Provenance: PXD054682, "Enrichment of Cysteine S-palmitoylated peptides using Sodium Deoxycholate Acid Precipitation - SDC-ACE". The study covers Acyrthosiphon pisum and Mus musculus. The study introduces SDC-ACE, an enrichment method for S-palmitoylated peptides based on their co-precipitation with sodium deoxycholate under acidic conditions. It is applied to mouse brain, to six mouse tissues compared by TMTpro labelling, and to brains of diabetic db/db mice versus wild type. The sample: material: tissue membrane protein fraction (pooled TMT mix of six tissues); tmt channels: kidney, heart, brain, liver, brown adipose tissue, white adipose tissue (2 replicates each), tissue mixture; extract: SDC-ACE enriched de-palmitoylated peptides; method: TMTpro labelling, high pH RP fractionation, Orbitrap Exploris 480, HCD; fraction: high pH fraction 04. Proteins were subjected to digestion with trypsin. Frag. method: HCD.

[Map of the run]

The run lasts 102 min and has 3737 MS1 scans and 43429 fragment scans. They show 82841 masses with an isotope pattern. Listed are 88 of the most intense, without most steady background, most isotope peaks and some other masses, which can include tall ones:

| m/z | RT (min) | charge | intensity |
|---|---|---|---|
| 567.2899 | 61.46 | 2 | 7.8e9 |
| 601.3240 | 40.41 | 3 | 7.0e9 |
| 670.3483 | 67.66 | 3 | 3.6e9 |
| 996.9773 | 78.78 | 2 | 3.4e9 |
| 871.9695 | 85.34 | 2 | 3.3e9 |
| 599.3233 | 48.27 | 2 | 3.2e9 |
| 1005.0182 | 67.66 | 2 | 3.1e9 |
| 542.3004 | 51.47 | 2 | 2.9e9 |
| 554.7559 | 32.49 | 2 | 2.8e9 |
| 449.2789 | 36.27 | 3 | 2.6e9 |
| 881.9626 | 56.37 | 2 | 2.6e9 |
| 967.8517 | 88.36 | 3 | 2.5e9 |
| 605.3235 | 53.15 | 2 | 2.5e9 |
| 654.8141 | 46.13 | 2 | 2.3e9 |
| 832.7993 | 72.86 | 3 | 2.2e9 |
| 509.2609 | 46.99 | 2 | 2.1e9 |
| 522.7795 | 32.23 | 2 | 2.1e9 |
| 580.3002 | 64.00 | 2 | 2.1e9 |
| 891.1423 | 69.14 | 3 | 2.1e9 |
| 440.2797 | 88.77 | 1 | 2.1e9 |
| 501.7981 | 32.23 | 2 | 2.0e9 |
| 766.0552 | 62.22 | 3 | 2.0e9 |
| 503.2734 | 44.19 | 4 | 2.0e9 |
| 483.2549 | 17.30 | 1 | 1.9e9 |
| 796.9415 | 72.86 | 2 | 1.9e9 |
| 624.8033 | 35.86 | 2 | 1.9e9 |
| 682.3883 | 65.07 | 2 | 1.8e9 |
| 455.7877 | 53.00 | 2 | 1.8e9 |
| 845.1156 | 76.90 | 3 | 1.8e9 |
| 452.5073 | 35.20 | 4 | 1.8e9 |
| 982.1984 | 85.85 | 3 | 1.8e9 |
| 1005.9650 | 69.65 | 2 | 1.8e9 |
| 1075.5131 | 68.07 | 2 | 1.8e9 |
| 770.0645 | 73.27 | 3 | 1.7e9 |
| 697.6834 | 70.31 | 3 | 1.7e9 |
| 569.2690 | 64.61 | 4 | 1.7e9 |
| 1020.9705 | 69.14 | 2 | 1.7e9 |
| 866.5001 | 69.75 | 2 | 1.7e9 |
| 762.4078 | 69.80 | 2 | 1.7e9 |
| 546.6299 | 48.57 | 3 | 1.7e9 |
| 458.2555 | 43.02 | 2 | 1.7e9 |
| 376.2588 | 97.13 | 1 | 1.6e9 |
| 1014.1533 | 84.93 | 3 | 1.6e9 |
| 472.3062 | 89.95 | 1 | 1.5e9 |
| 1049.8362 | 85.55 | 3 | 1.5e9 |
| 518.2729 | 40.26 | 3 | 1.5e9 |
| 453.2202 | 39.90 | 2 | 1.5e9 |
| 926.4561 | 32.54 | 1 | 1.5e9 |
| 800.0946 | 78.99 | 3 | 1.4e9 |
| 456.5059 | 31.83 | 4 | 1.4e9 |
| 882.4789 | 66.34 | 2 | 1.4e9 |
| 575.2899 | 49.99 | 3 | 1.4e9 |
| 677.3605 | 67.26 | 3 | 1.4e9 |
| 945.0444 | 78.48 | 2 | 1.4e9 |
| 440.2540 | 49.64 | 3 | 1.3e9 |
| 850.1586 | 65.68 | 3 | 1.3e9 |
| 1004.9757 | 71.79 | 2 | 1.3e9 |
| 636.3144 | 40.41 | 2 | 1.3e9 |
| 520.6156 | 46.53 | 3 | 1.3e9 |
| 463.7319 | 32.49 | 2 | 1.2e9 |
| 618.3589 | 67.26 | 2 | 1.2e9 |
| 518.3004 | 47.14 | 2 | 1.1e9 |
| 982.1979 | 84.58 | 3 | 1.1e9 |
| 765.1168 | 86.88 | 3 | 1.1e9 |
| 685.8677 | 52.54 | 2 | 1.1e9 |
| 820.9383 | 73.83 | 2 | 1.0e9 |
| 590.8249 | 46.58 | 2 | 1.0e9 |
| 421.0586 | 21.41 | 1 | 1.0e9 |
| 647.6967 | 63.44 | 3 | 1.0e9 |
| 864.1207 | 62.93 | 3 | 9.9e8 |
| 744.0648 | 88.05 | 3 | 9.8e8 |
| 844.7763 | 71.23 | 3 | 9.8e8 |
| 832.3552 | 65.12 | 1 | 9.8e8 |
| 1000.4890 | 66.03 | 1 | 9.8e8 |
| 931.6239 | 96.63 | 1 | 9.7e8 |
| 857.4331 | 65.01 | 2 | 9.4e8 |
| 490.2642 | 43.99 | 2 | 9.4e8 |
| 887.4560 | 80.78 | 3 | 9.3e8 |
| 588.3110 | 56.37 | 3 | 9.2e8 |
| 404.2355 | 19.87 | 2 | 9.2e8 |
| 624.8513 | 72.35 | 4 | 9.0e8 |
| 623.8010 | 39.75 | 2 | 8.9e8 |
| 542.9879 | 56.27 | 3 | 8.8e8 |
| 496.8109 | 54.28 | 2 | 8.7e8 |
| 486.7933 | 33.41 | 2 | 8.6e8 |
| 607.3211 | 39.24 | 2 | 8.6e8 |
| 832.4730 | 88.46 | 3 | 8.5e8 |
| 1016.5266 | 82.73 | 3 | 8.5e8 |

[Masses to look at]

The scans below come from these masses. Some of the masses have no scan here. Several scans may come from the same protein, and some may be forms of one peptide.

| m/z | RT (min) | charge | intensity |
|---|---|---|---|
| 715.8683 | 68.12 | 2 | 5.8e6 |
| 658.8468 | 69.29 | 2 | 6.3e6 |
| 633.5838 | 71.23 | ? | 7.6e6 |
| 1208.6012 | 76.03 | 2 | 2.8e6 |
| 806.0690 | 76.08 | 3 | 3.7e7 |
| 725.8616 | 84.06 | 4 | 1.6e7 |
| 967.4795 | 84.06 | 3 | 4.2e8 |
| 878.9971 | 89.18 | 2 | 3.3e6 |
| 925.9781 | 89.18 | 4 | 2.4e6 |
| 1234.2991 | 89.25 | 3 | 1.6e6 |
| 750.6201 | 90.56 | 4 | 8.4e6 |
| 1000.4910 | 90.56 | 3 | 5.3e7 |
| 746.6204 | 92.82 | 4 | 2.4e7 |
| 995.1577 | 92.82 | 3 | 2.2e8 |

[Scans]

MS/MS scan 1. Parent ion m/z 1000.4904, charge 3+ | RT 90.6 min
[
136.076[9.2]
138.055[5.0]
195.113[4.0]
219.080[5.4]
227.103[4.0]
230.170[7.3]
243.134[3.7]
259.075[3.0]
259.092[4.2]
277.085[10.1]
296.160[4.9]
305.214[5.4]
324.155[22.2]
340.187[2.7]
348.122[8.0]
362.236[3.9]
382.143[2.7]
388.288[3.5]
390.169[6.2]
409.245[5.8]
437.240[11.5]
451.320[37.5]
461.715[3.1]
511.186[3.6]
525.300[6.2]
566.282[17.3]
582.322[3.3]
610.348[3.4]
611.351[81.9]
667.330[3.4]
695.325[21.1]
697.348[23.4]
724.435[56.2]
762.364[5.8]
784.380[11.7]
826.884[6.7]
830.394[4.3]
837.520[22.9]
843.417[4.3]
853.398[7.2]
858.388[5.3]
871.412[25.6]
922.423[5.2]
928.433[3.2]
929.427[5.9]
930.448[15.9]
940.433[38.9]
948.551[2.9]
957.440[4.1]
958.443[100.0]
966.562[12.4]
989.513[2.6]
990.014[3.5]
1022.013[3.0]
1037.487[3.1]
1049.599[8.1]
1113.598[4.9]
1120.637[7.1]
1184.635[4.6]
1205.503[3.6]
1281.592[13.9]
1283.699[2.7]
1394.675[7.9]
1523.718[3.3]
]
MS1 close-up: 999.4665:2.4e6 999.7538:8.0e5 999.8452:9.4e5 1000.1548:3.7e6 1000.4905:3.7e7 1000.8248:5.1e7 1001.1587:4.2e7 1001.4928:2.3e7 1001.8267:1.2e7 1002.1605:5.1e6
Sequence: (+304.21)-GYGDSSSPPEIEEYAM(+15.99)ELLC(+57.02)K(+304.21)
Confidence: high
Alternatives: none in contention
From: Bifunctional epoxide hydrolase 2 (Ephx2, P34914)
Assigned peaks:
m/z 958.443: b7
m/z 611.351: y2
m/z 724.435: y3
m/z 940.433: b7-H2O
m/z 451.320: y1
m/z 871.412: b6
m/z 697.348: b4
m/z 837.520: y4
m/z 324.155: internal PPE
m/z 695.325: internal PPEIEE
m/z 566.282: internal PPEIE
m/z 930.448: a7
m/z 1281.592: b10
m/z 966.562: y5
m/z 784.380: b5
m/z 437.240: internal PPEI
m/z 277.085: internal M(+15.99)E
m/z 136.076: imm(Y)
m/z 1049.599: y6-CH4SO
m/z 348.122: internal AM(+15.99)E
m/z 1394.675: b11
m/z 853.398: b6-H2O
m/z 1120.637: y7-CH4SO
m/z 390.169: internal M(+15.99)EL
m/z 525.300: b2
m/z 219.080: internal AM(+15.99)
m/z 305.214: whole tag
m/z 1113.598: y6
m/z 1184.635: y7
m/z 843.417: a6
m/z 259.092: internal EE
m/z 195.113: internal PP
m/z 227.103: internal PE
m/z 362.236: b1
m/z 243.134: internal EI
m/z 511.186: internal EYAM(+15.99)
m/z 582.322: b3
m/z 1523.718: b12
m/z 1037.487: b8-H2O
m/z 259.075: internal M(+15.99)E-H2O
m/z 948.551: y5-H2O
m/z 382.143: internal YAM(+15.99)
m/z 1283.699: y8-CH4SO
m/z 340.187: internal PEI

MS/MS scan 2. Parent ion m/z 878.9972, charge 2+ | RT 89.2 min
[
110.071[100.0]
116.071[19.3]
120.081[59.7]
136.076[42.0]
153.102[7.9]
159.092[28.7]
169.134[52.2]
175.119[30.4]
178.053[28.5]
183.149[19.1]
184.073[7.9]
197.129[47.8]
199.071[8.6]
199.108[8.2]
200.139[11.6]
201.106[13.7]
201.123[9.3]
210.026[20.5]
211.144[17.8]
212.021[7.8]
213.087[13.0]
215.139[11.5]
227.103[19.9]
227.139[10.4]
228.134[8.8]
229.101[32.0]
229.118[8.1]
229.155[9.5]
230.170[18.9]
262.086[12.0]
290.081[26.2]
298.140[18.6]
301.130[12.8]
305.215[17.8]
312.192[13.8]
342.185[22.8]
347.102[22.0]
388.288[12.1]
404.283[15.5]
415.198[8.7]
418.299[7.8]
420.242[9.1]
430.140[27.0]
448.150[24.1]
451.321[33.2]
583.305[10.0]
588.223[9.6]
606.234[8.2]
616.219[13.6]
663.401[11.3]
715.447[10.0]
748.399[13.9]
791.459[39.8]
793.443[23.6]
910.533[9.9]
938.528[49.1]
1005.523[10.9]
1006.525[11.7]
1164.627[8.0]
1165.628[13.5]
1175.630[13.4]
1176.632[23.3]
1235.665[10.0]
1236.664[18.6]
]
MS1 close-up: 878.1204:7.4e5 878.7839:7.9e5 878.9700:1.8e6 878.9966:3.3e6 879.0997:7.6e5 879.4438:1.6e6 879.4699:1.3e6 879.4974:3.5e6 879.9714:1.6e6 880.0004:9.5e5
Sequence: (+304.21)-VTGTQFPEAPLPVP
Confidence: high
Alternatives: none in contention
From: Bifunctional epoxide hydrolase 2 (Ephx2, P34914)
Assigned peaks:
m/z 120.081: imm(F)
m/z 938.528: b6
m/z 197.129: y2-H2O
m/z 791.459: b5
m/z 116.071: y1
m/z 305.215: whole tag
m/z 404.283: b1
m/z 312.192: y3
m/z 215.139: y2
m/z 663.401: b4
m/z 1235.665: b9
m/z 910.533: a6
m/z 1164.627: b8

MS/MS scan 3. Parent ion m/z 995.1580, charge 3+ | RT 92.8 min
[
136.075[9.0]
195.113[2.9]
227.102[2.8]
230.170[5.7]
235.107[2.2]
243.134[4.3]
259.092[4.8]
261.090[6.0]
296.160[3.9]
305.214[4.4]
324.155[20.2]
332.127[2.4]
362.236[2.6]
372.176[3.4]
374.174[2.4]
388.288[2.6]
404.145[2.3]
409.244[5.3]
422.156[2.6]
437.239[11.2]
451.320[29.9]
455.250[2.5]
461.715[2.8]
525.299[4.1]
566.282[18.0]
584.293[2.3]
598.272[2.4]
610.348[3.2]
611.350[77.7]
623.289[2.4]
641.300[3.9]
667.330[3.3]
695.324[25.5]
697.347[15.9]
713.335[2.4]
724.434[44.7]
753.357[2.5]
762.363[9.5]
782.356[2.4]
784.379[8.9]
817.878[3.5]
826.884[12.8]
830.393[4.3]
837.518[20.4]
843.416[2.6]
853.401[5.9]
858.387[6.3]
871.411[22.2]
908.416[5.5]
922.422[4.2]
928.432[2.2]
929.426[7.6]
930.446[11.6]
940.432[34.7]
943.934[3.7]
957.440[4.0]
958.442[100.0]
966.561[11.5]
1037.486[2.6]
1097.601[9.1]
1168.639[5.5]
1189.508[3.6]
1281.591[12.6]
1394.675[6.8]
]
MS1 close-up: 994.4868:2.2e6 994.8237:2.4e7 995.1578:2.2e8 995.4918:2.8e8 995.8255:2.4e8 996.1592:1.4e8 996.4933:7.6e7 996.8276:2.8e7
Against scan 1, the neutral mass is about 16.00 Da lighter. Recurring here: that scan's b7, b10, b11, y1, y2, y3, y4 and y5. Moved by the same mass: scan 1's y6 to 1097.601, y7 to 1168.639.
Sequence: (+304.21)-GYGDSSSPPEIEEYAMELLC(+57.02)K(+304.21)
Confidence: high
Alternatives: none in contention
From: Bifunctional epoxide hydrolase 2 (Ephx2, P34914)
Assigned peaks:
m/z 958.442: b7
m/z 611.350: y2
m/z 724.434: y3
m/z 940.432: b7-H2O
m/z 451.320: y1
m/z 695.324: internal PPEIEE
m/z 871.411: b6
m/z 837.518: y4
m/z 324.155: internal PPE
m/z 566.282: internal PPEIE
m/z 697.347: b4
m/z 1281.591: b10
m/z 930.446: a7
m/z 966.561: y5
m/z 437.239: internal PPEI
m/z 1097.601: y6
m/z 136.075: imm(Y)
m/z 784.379: b5
m/z 1394.675: b11
m/z 261.090: internal ME
m/z 853.401: b6-H2O
m/z 1168.639: y7
m/z 259.092: internal EE
m/z 305.214: whole tag
m/z 243.134: internal EI
m/z 525.299: b2
m/z 372.176: internal EIE
m/z 195.113: internal PP
m/z 227.102: internal PE
m/z 843.416: a6
m/z 1037.486: b8-H2O
m/z 362.236: b1
m/z 422.156: internal EEY
m/z 374.174: internal MEL
m/z 332.127: internal AME
m/z 598.272: internal PEIEE
m/z 404.145: internal EEY-H2O
m/z 235.107: internal YA

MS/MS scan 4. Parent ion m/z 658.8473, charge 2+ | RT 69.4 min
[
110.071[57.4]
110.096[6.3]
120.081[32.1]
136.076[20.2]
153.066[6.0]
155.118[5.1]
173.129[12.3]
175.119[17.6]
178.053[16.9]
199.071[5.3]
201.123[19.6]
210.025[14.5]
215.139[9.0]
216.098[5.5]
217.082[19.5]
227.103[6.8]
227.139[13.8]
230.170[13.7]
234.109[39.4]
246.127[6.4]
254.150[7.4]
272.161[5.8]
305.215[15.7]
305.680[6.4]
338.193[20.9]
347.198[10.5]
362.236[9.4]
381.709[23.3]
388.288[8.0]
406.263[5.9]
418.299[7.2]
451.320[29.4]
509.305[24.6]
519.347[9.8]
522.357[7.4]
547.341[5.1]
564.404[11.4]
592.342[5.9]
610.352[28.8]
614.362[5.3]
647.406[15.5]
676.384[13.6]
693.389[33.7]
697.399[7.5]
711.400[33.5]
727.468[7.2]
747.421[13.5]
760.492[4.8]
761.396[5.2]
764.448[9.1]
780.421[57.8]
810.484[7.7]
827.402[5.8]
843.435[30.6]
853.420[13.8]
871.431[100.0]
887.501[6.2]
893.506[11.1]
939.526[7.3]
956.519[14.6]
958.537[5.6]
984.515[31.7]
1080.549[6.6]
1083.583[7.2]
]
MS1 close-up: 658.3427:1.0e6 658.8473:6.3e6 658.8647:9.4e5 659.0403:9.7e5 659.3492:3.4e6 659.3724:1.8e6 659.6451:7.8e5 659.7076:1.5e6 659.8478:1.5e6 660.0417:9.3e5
Sequence: (+304.21)-GFTTC(+57.02)IVTN
Confidence: high
Alternatives: none in contention
From: Bifunctional epoxide hydrolase 2 (Ephx2, P34914)
Assigned peaks:
m/z 871.431: b5
m/z 234.109: y2
m/z 693.389: b4-H2O
m/z 711.400: b4
m/z 120.081: imm(F)
m/z 984.515: b6
m/z 843.435: a5
m/z 610.352: b3
m/z 509.305: b2
m/z 217.082: y2-NH3
m/z 305.215: whole tag
m/z 956.519: a6
m/z 853.420: b5-H2O
m/z 362.236: b1
m/z 1083.583: b7
m/z 592.342: b3-H2O
m/z 216.098: y2-H2O

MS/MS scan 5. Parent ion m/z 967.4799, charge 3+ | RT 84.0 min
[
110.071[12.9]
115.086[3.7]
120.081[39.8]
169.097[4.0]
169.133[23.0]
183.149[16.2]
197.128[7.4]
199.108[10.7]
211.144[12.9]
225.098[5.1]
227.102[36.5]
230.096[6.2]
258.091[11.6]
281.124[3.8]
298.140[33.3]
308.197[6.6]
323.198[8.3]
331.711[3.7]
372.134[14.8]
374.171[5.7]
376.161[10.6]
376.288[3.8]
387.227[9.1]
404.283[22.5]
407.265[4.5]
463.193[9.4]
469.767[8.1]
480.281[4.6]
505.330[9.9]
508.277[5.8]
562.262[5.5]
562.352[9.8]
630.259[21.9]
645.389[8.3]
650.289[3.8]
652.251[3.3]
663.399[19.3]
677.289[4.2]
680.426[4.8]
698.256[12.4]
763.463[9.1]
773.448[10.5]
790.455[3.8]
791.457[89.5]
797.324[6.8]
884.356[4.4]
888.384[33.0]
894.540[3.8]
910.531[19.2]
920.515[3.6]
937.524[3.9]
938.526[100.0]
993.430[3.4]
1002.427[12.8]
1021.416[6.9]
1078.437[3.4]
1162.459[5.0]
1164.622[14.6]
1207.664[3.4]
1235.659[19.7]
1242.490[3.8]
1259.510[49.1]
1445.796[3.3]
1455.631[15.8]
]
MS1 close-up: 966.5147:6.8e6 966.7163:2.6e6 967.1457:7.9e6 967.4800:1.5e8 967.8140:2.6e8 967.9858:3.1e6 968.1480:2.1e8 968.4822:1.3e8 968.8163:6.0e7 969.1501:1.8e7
Relative to scan 2, this peptide measures about 1143.44 Da heavier. Recurring here: that scan's b1, b4, b5, b6, b8 and b9. Moved by the same mass: scan 2's y1 to 1259.510 (y11 here), y3 to 1455.631 (y13 here).
Sequence: (+304.21)-VTGTQFPEAPLPVPC(+57.02)NPNDVSHGY
Confidence: high
Alternatives: none in contention
From: Bifunctional epoxide hydrolase 2 (Ephx2, P34914)
Assigned peaks:
m/z 938.526: b6
m/z 791.457: b5
m/z 1259.510: y11
m/z 120.081: imm(F)
m/z 227.102: internal PE
m/z 298.140: internal PEA
m/z 888.384: y8
m/z 169.133: internal PV-CO
m/z 404.283: b1
m/z 630.259: y11^2+
m/z 1235.659: b9
m/z 663.399: b4
m/z 910.531: a6
m/z 183.149: internal PL-CO
m/z 1455.631: y13
m/z 372.134: internal PC(+57.02)N
m/z 1164.622: b8
m/z 211.144: internal PL
m/z 110.071: imm(H)
m/z 1002.427: y9
m/z 698.256: internal PC(+57.02)NPND
m/z 258.091: internal PC(+57.02)
m/z 199.108: internal PE-CO
m/z 376.161: y3
m/z 773.448: b5-H2O
m/z 505.330: b2
m/z 562.352: b3
m/z 463.193: y4
m/z 763.463: a5
m/z 645.389: b4-H2O
m/z 197.128: internal PV
m/z 308.197: internal PLP
m/z 230.096: internal PC(+57.02)-CO
m/z 508.277: internal PEAPL
m/z 374.171: internal FPE
m/z 562.262: y5
m/z 225.098: internal SH
m/z 1162.459: y10
m/z 407.265: internal PLPV
m/z 677.289: y6
m/z 169.097: internal AP
m/z 1242.490: y11-NH3
m/z 376.288: a1
m/z 650.289: internal PNDVSH
m/z 920.515: b6-H2O
m/z 1207.664: a9
m/z 1445.796: b11

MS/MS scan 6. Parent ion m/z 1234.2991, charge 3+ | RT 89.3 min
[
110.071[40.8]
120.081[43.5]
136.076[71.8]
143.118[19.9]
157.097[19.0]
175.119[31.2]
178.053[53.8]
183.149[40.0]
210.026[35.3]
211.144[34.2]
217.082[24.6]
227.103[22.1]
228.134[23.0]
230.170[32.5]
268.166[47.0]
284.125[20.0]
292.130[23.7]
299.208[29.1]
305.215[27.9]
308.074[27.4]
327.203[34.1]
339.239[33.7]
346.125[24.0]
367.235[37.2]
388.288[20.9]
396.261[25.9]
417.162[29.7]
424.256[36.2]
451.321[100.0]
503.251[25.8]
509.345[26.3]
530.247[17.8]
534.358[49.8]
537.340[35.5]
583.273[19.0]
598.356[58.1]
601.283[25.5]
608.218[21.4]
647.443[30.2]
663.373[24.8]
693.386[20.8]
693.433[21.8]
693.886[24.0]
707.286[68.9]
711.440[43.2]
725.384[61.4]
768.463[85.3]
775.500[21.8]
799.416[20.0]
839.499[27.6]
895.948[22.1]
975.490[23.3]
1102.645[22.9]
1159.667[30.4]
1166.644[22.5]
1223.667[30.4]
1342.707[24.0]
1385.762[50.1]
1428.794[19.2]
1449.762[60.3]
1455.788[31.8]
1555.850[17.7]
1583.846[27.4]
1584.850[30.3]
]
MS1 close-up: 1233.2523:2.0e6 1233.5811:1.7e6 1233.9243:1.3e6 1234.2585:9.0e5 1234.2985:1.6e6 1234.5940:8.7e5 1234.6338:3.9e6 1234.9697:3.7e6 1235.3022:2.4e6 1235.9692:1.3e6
Sequence: SEEALALPRDFLLGAYQTEFPEGPTEQLM(+15.99)K(+304.21)
Confidence: high
Alternatives: none in contention
From: Bifunctional epoxide hydrolase 2 (Ephx2, P34914)
Assigned peaks:
m/z 451.321: y1
m/z 136.076: imm(Y)
m/z 725.384: y10^2+
m/z 1449.762: y10
m/z 598.356: y2
m/z 1385.762: y10-CH4SO
m/z 534.358: y2-CH4SO
m/z 120.081: imm(F)
m/z 711.440: y3
m/z 1455.788: b13
m/z 1159.667: y8-CH4SO
m/z 1223.667: y8
m/z 1584.850: b15 iso1
m/z 647.443: y3-CH4SO
m/z 417.162: b4
m/z 305.215: whole tag
m/z 839.499: y4
m/z 1583.846: b15
m/z 601.283: b6
m/z 217.082: b2
m/z 1342.707: b12
m/z 693.886: y10-CH4SO^2+ iso1
m/z 346.125: b3
m/z 292.130: internal GAY
m/z 1102.645: y7-CH4SO
m/z 1166.644: y7
m/z 693.433: y3-H2O
m/z 775.500: y4-CH4SO
m/z 693.386: y10-CH4SO^2+
m/z 284.125: internal PEG
m/z 583.273: b6-H2O
m/z 530.247: b5
m/z 1555.850: a15

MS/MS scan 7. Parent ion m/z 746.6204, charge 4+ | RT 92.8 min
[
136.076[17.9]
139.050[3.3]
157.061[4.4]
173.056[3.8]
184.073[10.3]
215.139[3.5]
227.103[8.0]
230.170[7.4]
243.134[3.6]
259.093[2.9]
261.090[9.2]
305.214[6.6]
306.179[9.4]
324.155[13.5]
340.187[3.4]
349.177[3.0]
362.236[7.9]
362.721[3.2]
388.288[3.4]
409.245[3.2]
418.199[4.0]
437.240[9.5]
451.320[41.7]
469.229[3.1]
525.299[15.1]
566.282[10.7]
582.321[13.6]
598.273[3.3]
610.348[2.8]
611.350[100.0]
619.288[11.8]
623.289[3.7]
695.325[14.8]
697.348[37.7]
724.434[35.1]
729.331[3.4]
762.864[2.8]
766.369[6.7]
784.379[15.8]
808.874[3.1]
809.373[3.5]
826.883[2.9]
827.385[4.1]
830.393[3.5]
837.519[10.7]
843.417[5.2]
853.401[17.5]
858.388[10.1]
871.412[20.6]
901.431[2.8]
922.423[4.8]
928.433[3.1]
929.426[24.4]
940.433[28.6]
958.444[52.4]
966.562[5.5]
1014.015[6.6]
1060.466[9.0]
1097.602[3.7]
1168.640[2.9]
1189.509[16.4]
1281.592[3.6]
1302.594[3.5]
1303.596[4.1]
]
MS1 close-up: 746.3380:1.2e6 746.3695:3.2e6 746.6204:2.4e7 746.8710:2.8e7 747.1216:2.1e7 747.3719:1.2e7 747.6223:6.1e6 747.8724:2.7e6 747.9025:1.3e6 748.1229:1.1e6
Same neutral mass as scan 3, at another charge and at about the same time. The peaks in common include scan 3's b10, y1, y2, y3, y4, y5, y6 and y7.
Sequence: (+304.21)-GYGDSSSPPEIEEYAMELLC(+57.02)K(+304.21)
Confidence: high
Alternatives: none in contention
From: Bifunctional epoxide hydrolase 2 (Ephx2, P34914)
Assigned peaks:
m/z 611.350: y2
m/z 958.444: b7
m/z 451.320: y1
m/z 697.348: b4
m/z 724.434: y3
m/z 940.433: b7-H2O
m/z 871.412: b6
m/z 136.076: imm(Y)
m/z 853.401: b6-H2O
m/z 784.379: b5
m/z 525.299: b2
m/z 695.325: internal PPEIEE
m/z 582.321: b3
m/z 324.155: internal PPE
m/z 837.519: y4
m/z 566.282: internal PPEIE
m/z 437.240: internal PPEI
m/z 306.179: y2^2+
m/z 261.090: internal ME
m/z 227.103: internal PE
m/z 362.236: b1
m/z 766.369: b5-H2O
m/z 305.214: whole tag
m/z 966.562: y5
m/z 843.417: a6
m/z 173.056: internal GD
m/z 1097.602: y6
m/z 243.134: internal EI
m/z 1281.592: b10
m/z 215.139: internal EI-CO
m/z 340.187: internal PEI
m/z 598.273: internal PEIEE
m/z 362.721: y3^2+
m/z 469.229: internal PEIE
m/z 259.093: internal EE
m/z 1168.640: y7

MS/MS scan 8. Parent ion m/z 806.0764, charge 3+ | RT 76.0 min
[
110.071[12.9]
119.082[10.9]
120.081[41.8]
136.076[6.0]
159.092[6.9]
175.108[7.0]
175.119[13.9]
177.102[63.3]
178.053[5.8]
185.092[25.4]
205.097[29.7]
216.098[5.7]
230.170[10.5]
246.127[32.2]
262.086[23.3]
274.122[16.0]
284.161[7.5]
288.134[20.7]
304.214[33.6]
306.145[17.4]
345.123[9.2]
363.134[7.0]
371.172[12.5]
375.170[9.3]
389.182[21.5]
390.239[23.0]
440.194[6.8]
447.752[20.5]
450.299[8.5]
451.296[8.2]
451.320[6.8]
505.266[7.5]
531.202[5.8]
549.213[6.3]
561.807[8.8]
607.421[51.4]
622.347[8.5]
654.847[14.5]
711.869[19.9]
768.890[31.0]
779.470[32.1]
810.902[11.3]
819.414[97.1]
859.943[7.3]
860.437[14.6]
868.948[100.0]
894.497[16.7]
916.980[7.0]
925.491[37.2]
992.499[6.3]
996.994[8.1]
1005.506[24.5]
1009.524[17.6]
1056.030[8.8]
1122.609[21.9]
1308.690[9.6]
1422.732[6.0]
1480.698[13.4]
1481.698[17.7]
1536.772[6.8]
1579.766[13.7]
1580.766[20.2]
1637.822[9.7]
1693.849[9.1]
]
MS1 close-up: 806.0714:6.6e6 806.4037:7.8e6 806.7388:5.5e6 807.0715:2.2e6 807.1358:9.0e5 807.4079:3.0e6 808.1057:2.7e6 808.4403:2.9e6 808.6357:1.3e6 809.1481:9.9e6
Sequence: GFTTC(+57.02)IVTNNWLDDGDK(+304.21)R
Confidence: fairly high
Alternatives: none in contention
From: Bifunctional epoxide hydrolase 2 (Ephx2, P34914)
Assigned peaks:
m/z 868.948: y12^2+
m/z 819.414: y11^2+
m/z 177.102: a2
m/z 607.421: y2
m/z 120.081: imm(F)
m/z 925.491: y13^2+
m/z 304.214: y2^2+
m/z 246.127: internal C(+57.02)I-CO
m/z 779.470: y4
m/z 768.890: y10^2+
m/z 205.097: b2
m/z 1005.506: y14^2+
m/z 262.086: internal TC(+57.02)
m/z 390.239: y4^2+
m/z 1122.609: y7
m/z 389.182: b4-H2O
m/z 288.134: b3-H2O
m/z 447.752: y5^2+
m/z 711.869: y9^2+
m/z 1009.524: y6
m/z 306.145: b3
m/z 894.497: y5
m/z 274.122: internal C(+57.02)I
m/z 860.437: y12-NH3^2+
m/z 654.847: y8^2+
m/z 175.119: y1
m/z 810.902: y11-NH3^2+
m/z 1637.822: y11
m/z 1308.690: y8
m/z 375.170: internal TC(+57.02)I
m/z 345.123: internal TTC(+57.02)-H2O
m/z 561.807: y7^2+
m/z 1056.030: y15^2+
m/z 996.994: y14-NH3^2+
m/z 505.266: y6^2+
m/z 859.943: y12-H2O^2+
m/z 363.134: internal TTC(+57.02)
m/z 916.980: y13-NH3^2+
m/z 159.092: imm(W)
m/z 1536.772: y10
m/z 549.213: b5-H2O
m/z 992.499: y6-NH3
m/z 1422.732: y9
m/z 216.098: internal TN

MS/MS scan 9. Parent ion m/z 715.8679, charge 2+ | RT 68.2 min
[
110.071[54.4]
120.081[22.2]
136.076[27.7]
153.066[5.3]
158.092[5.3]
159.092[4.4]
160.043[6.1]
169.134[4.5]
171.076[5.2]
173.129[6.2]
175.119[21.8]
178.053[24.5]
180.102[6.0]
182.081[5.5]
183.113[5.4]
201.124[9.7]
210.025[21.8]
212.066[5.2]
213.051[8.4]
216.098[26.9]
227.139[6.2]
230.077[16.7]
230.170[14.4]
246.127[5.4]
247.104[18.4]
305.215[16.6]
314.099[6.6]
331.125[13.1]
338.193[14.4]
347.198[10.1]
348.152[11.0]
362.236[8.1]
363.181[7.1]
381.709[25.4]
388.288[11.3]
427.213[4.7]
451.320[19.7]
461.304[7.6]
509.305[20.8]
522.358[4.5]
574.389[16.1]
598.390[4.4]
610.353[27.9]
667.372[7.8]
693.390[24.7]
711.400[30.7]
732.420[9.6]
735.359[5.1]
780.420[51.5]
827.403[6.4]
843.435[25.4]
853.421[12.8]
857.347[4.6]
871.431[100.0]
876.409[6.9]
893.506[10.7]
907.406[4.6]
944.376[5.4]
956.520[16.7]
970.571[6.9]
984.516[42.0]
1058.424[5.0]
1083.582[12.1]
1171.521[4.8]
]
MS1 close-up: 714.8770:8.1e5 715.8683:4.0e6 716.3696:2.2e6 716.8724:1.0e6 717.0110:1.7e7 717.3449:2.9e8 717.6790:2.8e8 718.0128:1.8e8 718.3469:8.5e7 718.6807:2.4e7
Compared with scan 4, the neutral mass is about 114.04 Da heavier. Recurring here: that scan's b1, b2, b3, b4, b5, b6 and b7. Moved by the same mass: that scan's y2 to 348.152 (y3 here).
Sequence: (+304.21)-GFTTC(+57.02)IVTNN
Confidence: high
Alternatives: none in contention
From: Bifunctional epoxide hydrolase 2 (Ephx2, P34914)
Assigned peaks:
m/z 871.431: b5
m/z 984.516: b6
m/z 711.400: b4
m/z 610.353: b3
m/z 843.435: a5
m/z 693.390: b4-H2O
m/z 120.081: imm(F)
m/z 509.305: b2
m/z 247.104: y2
m/z 956.520: a6
m/z 230.077: y2-NH3
m/z 305.215: whole tag
m/z 331.125: y3-NH3
m/z 853.421: b5-H2O
m/z 1083.582: b7
m/z 348.152: y3
m/z 362.236: b1

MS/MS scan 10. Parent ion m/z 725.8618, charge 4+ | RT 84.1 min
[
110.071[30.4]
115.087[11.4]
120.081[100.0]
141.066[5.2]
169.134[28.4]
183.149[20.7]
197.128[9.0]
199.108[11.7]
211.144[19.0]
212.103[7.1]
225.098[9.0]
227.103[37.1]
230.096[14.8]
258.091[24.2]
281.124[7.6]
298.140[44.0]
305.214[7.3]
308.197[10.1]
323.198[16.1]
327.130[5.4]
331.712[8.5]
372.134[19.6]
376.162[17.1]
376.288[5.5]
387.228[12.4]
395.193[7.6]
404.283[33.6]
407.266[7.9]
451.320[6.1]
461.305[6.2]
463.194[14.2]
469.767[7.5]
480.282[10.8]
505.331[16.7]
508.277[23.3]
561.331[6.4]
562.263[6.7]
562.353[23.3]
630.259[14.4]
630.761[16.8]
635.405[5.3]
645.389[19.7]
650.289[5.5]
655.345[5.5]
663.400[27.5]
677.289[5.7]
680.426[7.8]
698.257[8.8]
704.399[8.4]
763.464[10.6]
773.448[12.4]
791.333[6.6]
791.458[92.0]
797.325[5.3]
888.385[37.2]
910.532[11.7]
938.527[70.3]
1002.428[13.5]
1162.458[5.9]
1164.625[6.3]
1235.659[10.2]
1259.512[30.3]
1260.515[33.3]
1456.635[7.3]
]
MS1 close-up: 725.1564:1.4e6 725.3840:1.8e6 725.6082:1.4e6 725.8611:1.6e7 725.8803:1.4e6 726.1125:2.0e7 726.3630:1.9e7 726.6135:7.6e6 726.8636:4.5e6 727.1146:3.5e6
The same neutral mass as scan 5, in a different charge state and at about the same time. Shared peaks include scan 5's y4, y5, y6, y8, y9, y10, y11 and y11^2+.
Sequence: (+304.21)-VTGTQFPEAPLPVPC(+57.02)NPNDVSHGY
Confidence: high
Alternatives: none in contention
From: Bifunctional epoxide hydrolase 2 (Ephx2, P34914)
Assigned peaks:
m/z 120.081: imm(F)
m/z 791.458: b5
m/z 938.527: b6
m/z 298.140: internal PEA
m/z 888.385: y8
m/z 227.103: internal PE
m/z 404.283: b1
m/z 1260.515: y11 iso1
m/z 110.071: imm(H)
m/z 1259.512: y11
m/z 169.134: internal PV-CO
m/z 663.400: b4
m/z 258.091: internal PC(+57.02)
m/z 562.353: b3
m/z 508.277: internal PEAPL
m/z 183.149: internal PL-CO
m/z 645.389: b4-H2O
m/z 372.134: internal PC(+57.02)N
m/z 211.144: internal PL
m/z 376.162: y3
m/z 630.761: y11^2+ iso1
m/z 505.331: b2
m/z 230.096: internal PC(+57.02)-CO
m/z 630.259: y11^2+
m/z 463.194: y4
m/z 1002.428: y9
m/z 773.448: b5-H2O
m/z 199.108: internal PE-CO
m/z 910.532: a6
m/z 763.464: a5
m/z 1235.659: b9
m/z 308.197: internal PLP
m/z 225.098: internal SH
m/z 197.128: internal PV
m/z 698.257: internal PC(+57.02)NPND
m/z 407.266: internal PLPV
m/z 395.193: internal PEAP
m/z 305.214: whole tag
m/z 212.103: internal NP
m/z 562.263: y5
m/z 791.333: y7
m/z 1164.625: b8
m/z 1162.458: y10
m/z 677.289: y6
m/z 650.289: internal PNDVSH
m/z 376.288: a1
m/z 327.130: internal PND
m/z 635.405: a4

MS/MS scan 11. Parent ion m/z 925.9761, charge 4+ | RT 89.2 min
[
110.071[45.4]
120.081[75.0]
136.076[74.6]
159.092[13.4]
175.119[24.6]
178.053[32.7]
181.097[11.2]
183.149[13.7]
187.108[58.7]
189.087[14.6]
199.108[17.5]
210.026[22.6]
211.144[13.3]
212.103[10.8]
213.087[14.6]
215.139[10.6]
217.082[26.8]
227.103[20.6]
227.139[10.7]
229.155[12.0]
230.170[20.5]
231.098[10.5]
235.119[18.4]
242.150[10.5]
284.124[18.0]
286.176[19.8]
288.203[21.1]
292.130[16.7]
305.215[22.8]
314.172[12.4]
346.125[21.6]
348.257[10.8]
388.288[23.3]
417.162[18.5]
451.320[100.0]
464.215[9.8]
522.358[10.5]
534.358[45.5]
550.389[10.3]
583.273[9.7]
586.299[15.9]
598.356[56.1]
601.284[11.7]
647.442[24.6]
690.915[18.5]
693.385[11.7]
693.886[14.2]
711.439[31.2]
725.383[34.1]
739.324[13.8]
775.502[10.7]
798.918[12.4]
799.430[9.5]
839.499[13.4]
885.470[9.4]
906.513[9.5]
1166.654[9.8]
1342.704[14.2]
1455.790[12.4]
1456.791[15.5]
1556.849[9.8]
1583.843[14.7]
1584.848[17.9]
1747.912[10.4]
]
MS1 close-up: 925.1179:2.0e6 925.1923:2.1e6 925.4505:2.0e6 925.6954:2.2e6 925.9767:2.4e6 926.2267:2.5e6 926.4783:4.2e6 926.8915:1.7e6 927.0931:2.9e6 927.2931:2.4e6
The same neutral mass as scan 6, at another charge and at about the same time. Recurring here: that scan's b12, b13, b15, y1, y2, y3, y4 and y10^2+.
Sequence: SEEALALPRDFLLGAYQTEFPEGPTEQLM(+15.99)K(+304.21)
Confidence: fairly high
Alternatives: none in contention
From: Bifunctional epoxide hydrolase 2 (Ephx2, P34914)
Assigned peaks:
m/z 451.320: y1
m/z 120.081: imm(F)
m/z 136.076: imm(Y)
m/z 598.356: y2
m/z 534.358: y2-CH4SO
m/z 725.383: y10^2+
m/z 711.439: y3
m/z 217.082: b2
m/z 647.442: y3-CH4SO
m/z 305.215: whole tag
m/z 346.125: b3
m/z 227.103: internal PE
m/z 417.162: b4
m/z 284.124: internal PEG
m/z 1584.848: b15 iso1
m/z 199.108: internal PT
m/z 292.130: internal YQ
m/z 1456.791: b13 iso1
m/z 1583.843: b15
m/z 189.087: a2
m/z 213.087: internal TE-H2O
m/z 693.886: y10-CH4SO^2+ iso1
m/z 1342.704: b12
m/z 183.149: internal LP-CO
m/z 839.499: y4
m/z 211.144: internal LP
m/z 1455.790: b13
m/z 314.172: internal EAL
m/z 798.918: y11^2+
m/z 601.284: b6
m/z 693.385: y10-CH4SO^2+
m/z 181.097: internal PT-H2O
m/z 775.502: y4-CH4SO
m/z 242.150: internal QL
m/z 231.098: internal TE
m/z 464.215: internal AYQT
m/z 583.273: b6-H2O

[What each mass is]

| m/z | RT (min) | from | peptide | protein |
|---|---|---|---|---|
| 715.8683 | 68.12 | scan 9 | (+304.21)-GFTTC(+57.02)IVTNN | Ephx2 |
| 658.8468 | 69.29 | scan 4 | (+304.21)-GFTTC(+57.02)IVTN | Ephx2 |
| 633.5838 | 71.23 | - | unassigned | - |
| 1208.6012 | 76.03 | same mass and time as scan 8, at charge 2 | GFTTC(+57.02)IVTNNWLDDGDK(+304.21)R | Ephx2 |
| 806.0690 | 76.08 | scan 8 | GFTTC(+57.02)IVTNNWLDDGDK(+304.21)R | Ephx2 |
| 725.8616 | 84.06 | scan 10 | (+304.21)-VTGTQFPEAPLPVPC(+57.02)NPNDVSHGY | Ephx2 |
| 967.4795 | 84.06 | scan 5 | (+304.21)-VTGTQFPEAPLPVPC(+57.02)NPNDVSHGY | Ephx2 |
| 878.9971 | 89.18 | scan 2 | (+304.21)-VTGTQFPEAPLPVP | Ephx2 |
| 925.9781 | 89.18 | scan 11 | SEEALALPRDFLLGAYQTEFPEGPTEQLM(+15.99)K(+304.21) | Ephx2 |
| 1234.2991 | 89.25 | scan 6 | SEEALALPRDFLLGAYQTEFPEGPTEQLM(+15.99)K(+304.21) | Ephx2 |
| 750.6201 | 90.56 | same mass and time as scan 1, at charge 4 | (+304.21)-GYGDSSSPPEIEEYAM(+15.99)ELLC(+57.02)K(+304.21) | Ephx2 |
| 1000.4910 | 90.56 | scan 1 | (+304.21)-GYGDSSSPPEIEEYAM(+15.99)ELLC(+57.02)K(+304.21) | Ephx2 |
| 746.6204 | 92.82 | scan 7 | (+304.21)-GYGDSSSPPEIEEYAMELLC(+57.02)K(+304.21) | Ephx2 |
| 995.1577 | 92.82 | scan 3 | (+304.21)-GYGDSSSPPEIEEYAMELLC(+57.02)K(+304.21) | Ephx2 |

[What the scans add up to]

- Scans 1, 2, 3, 4, 5, 6, 7, 8, 9, 10 and 11: 7 peptides of Bifunctional epoxide hydrolase 2 (Ephx2, P34914). These scans cover residues 26-55, 116-133, 216-239 and 293-313 of its 554 residues.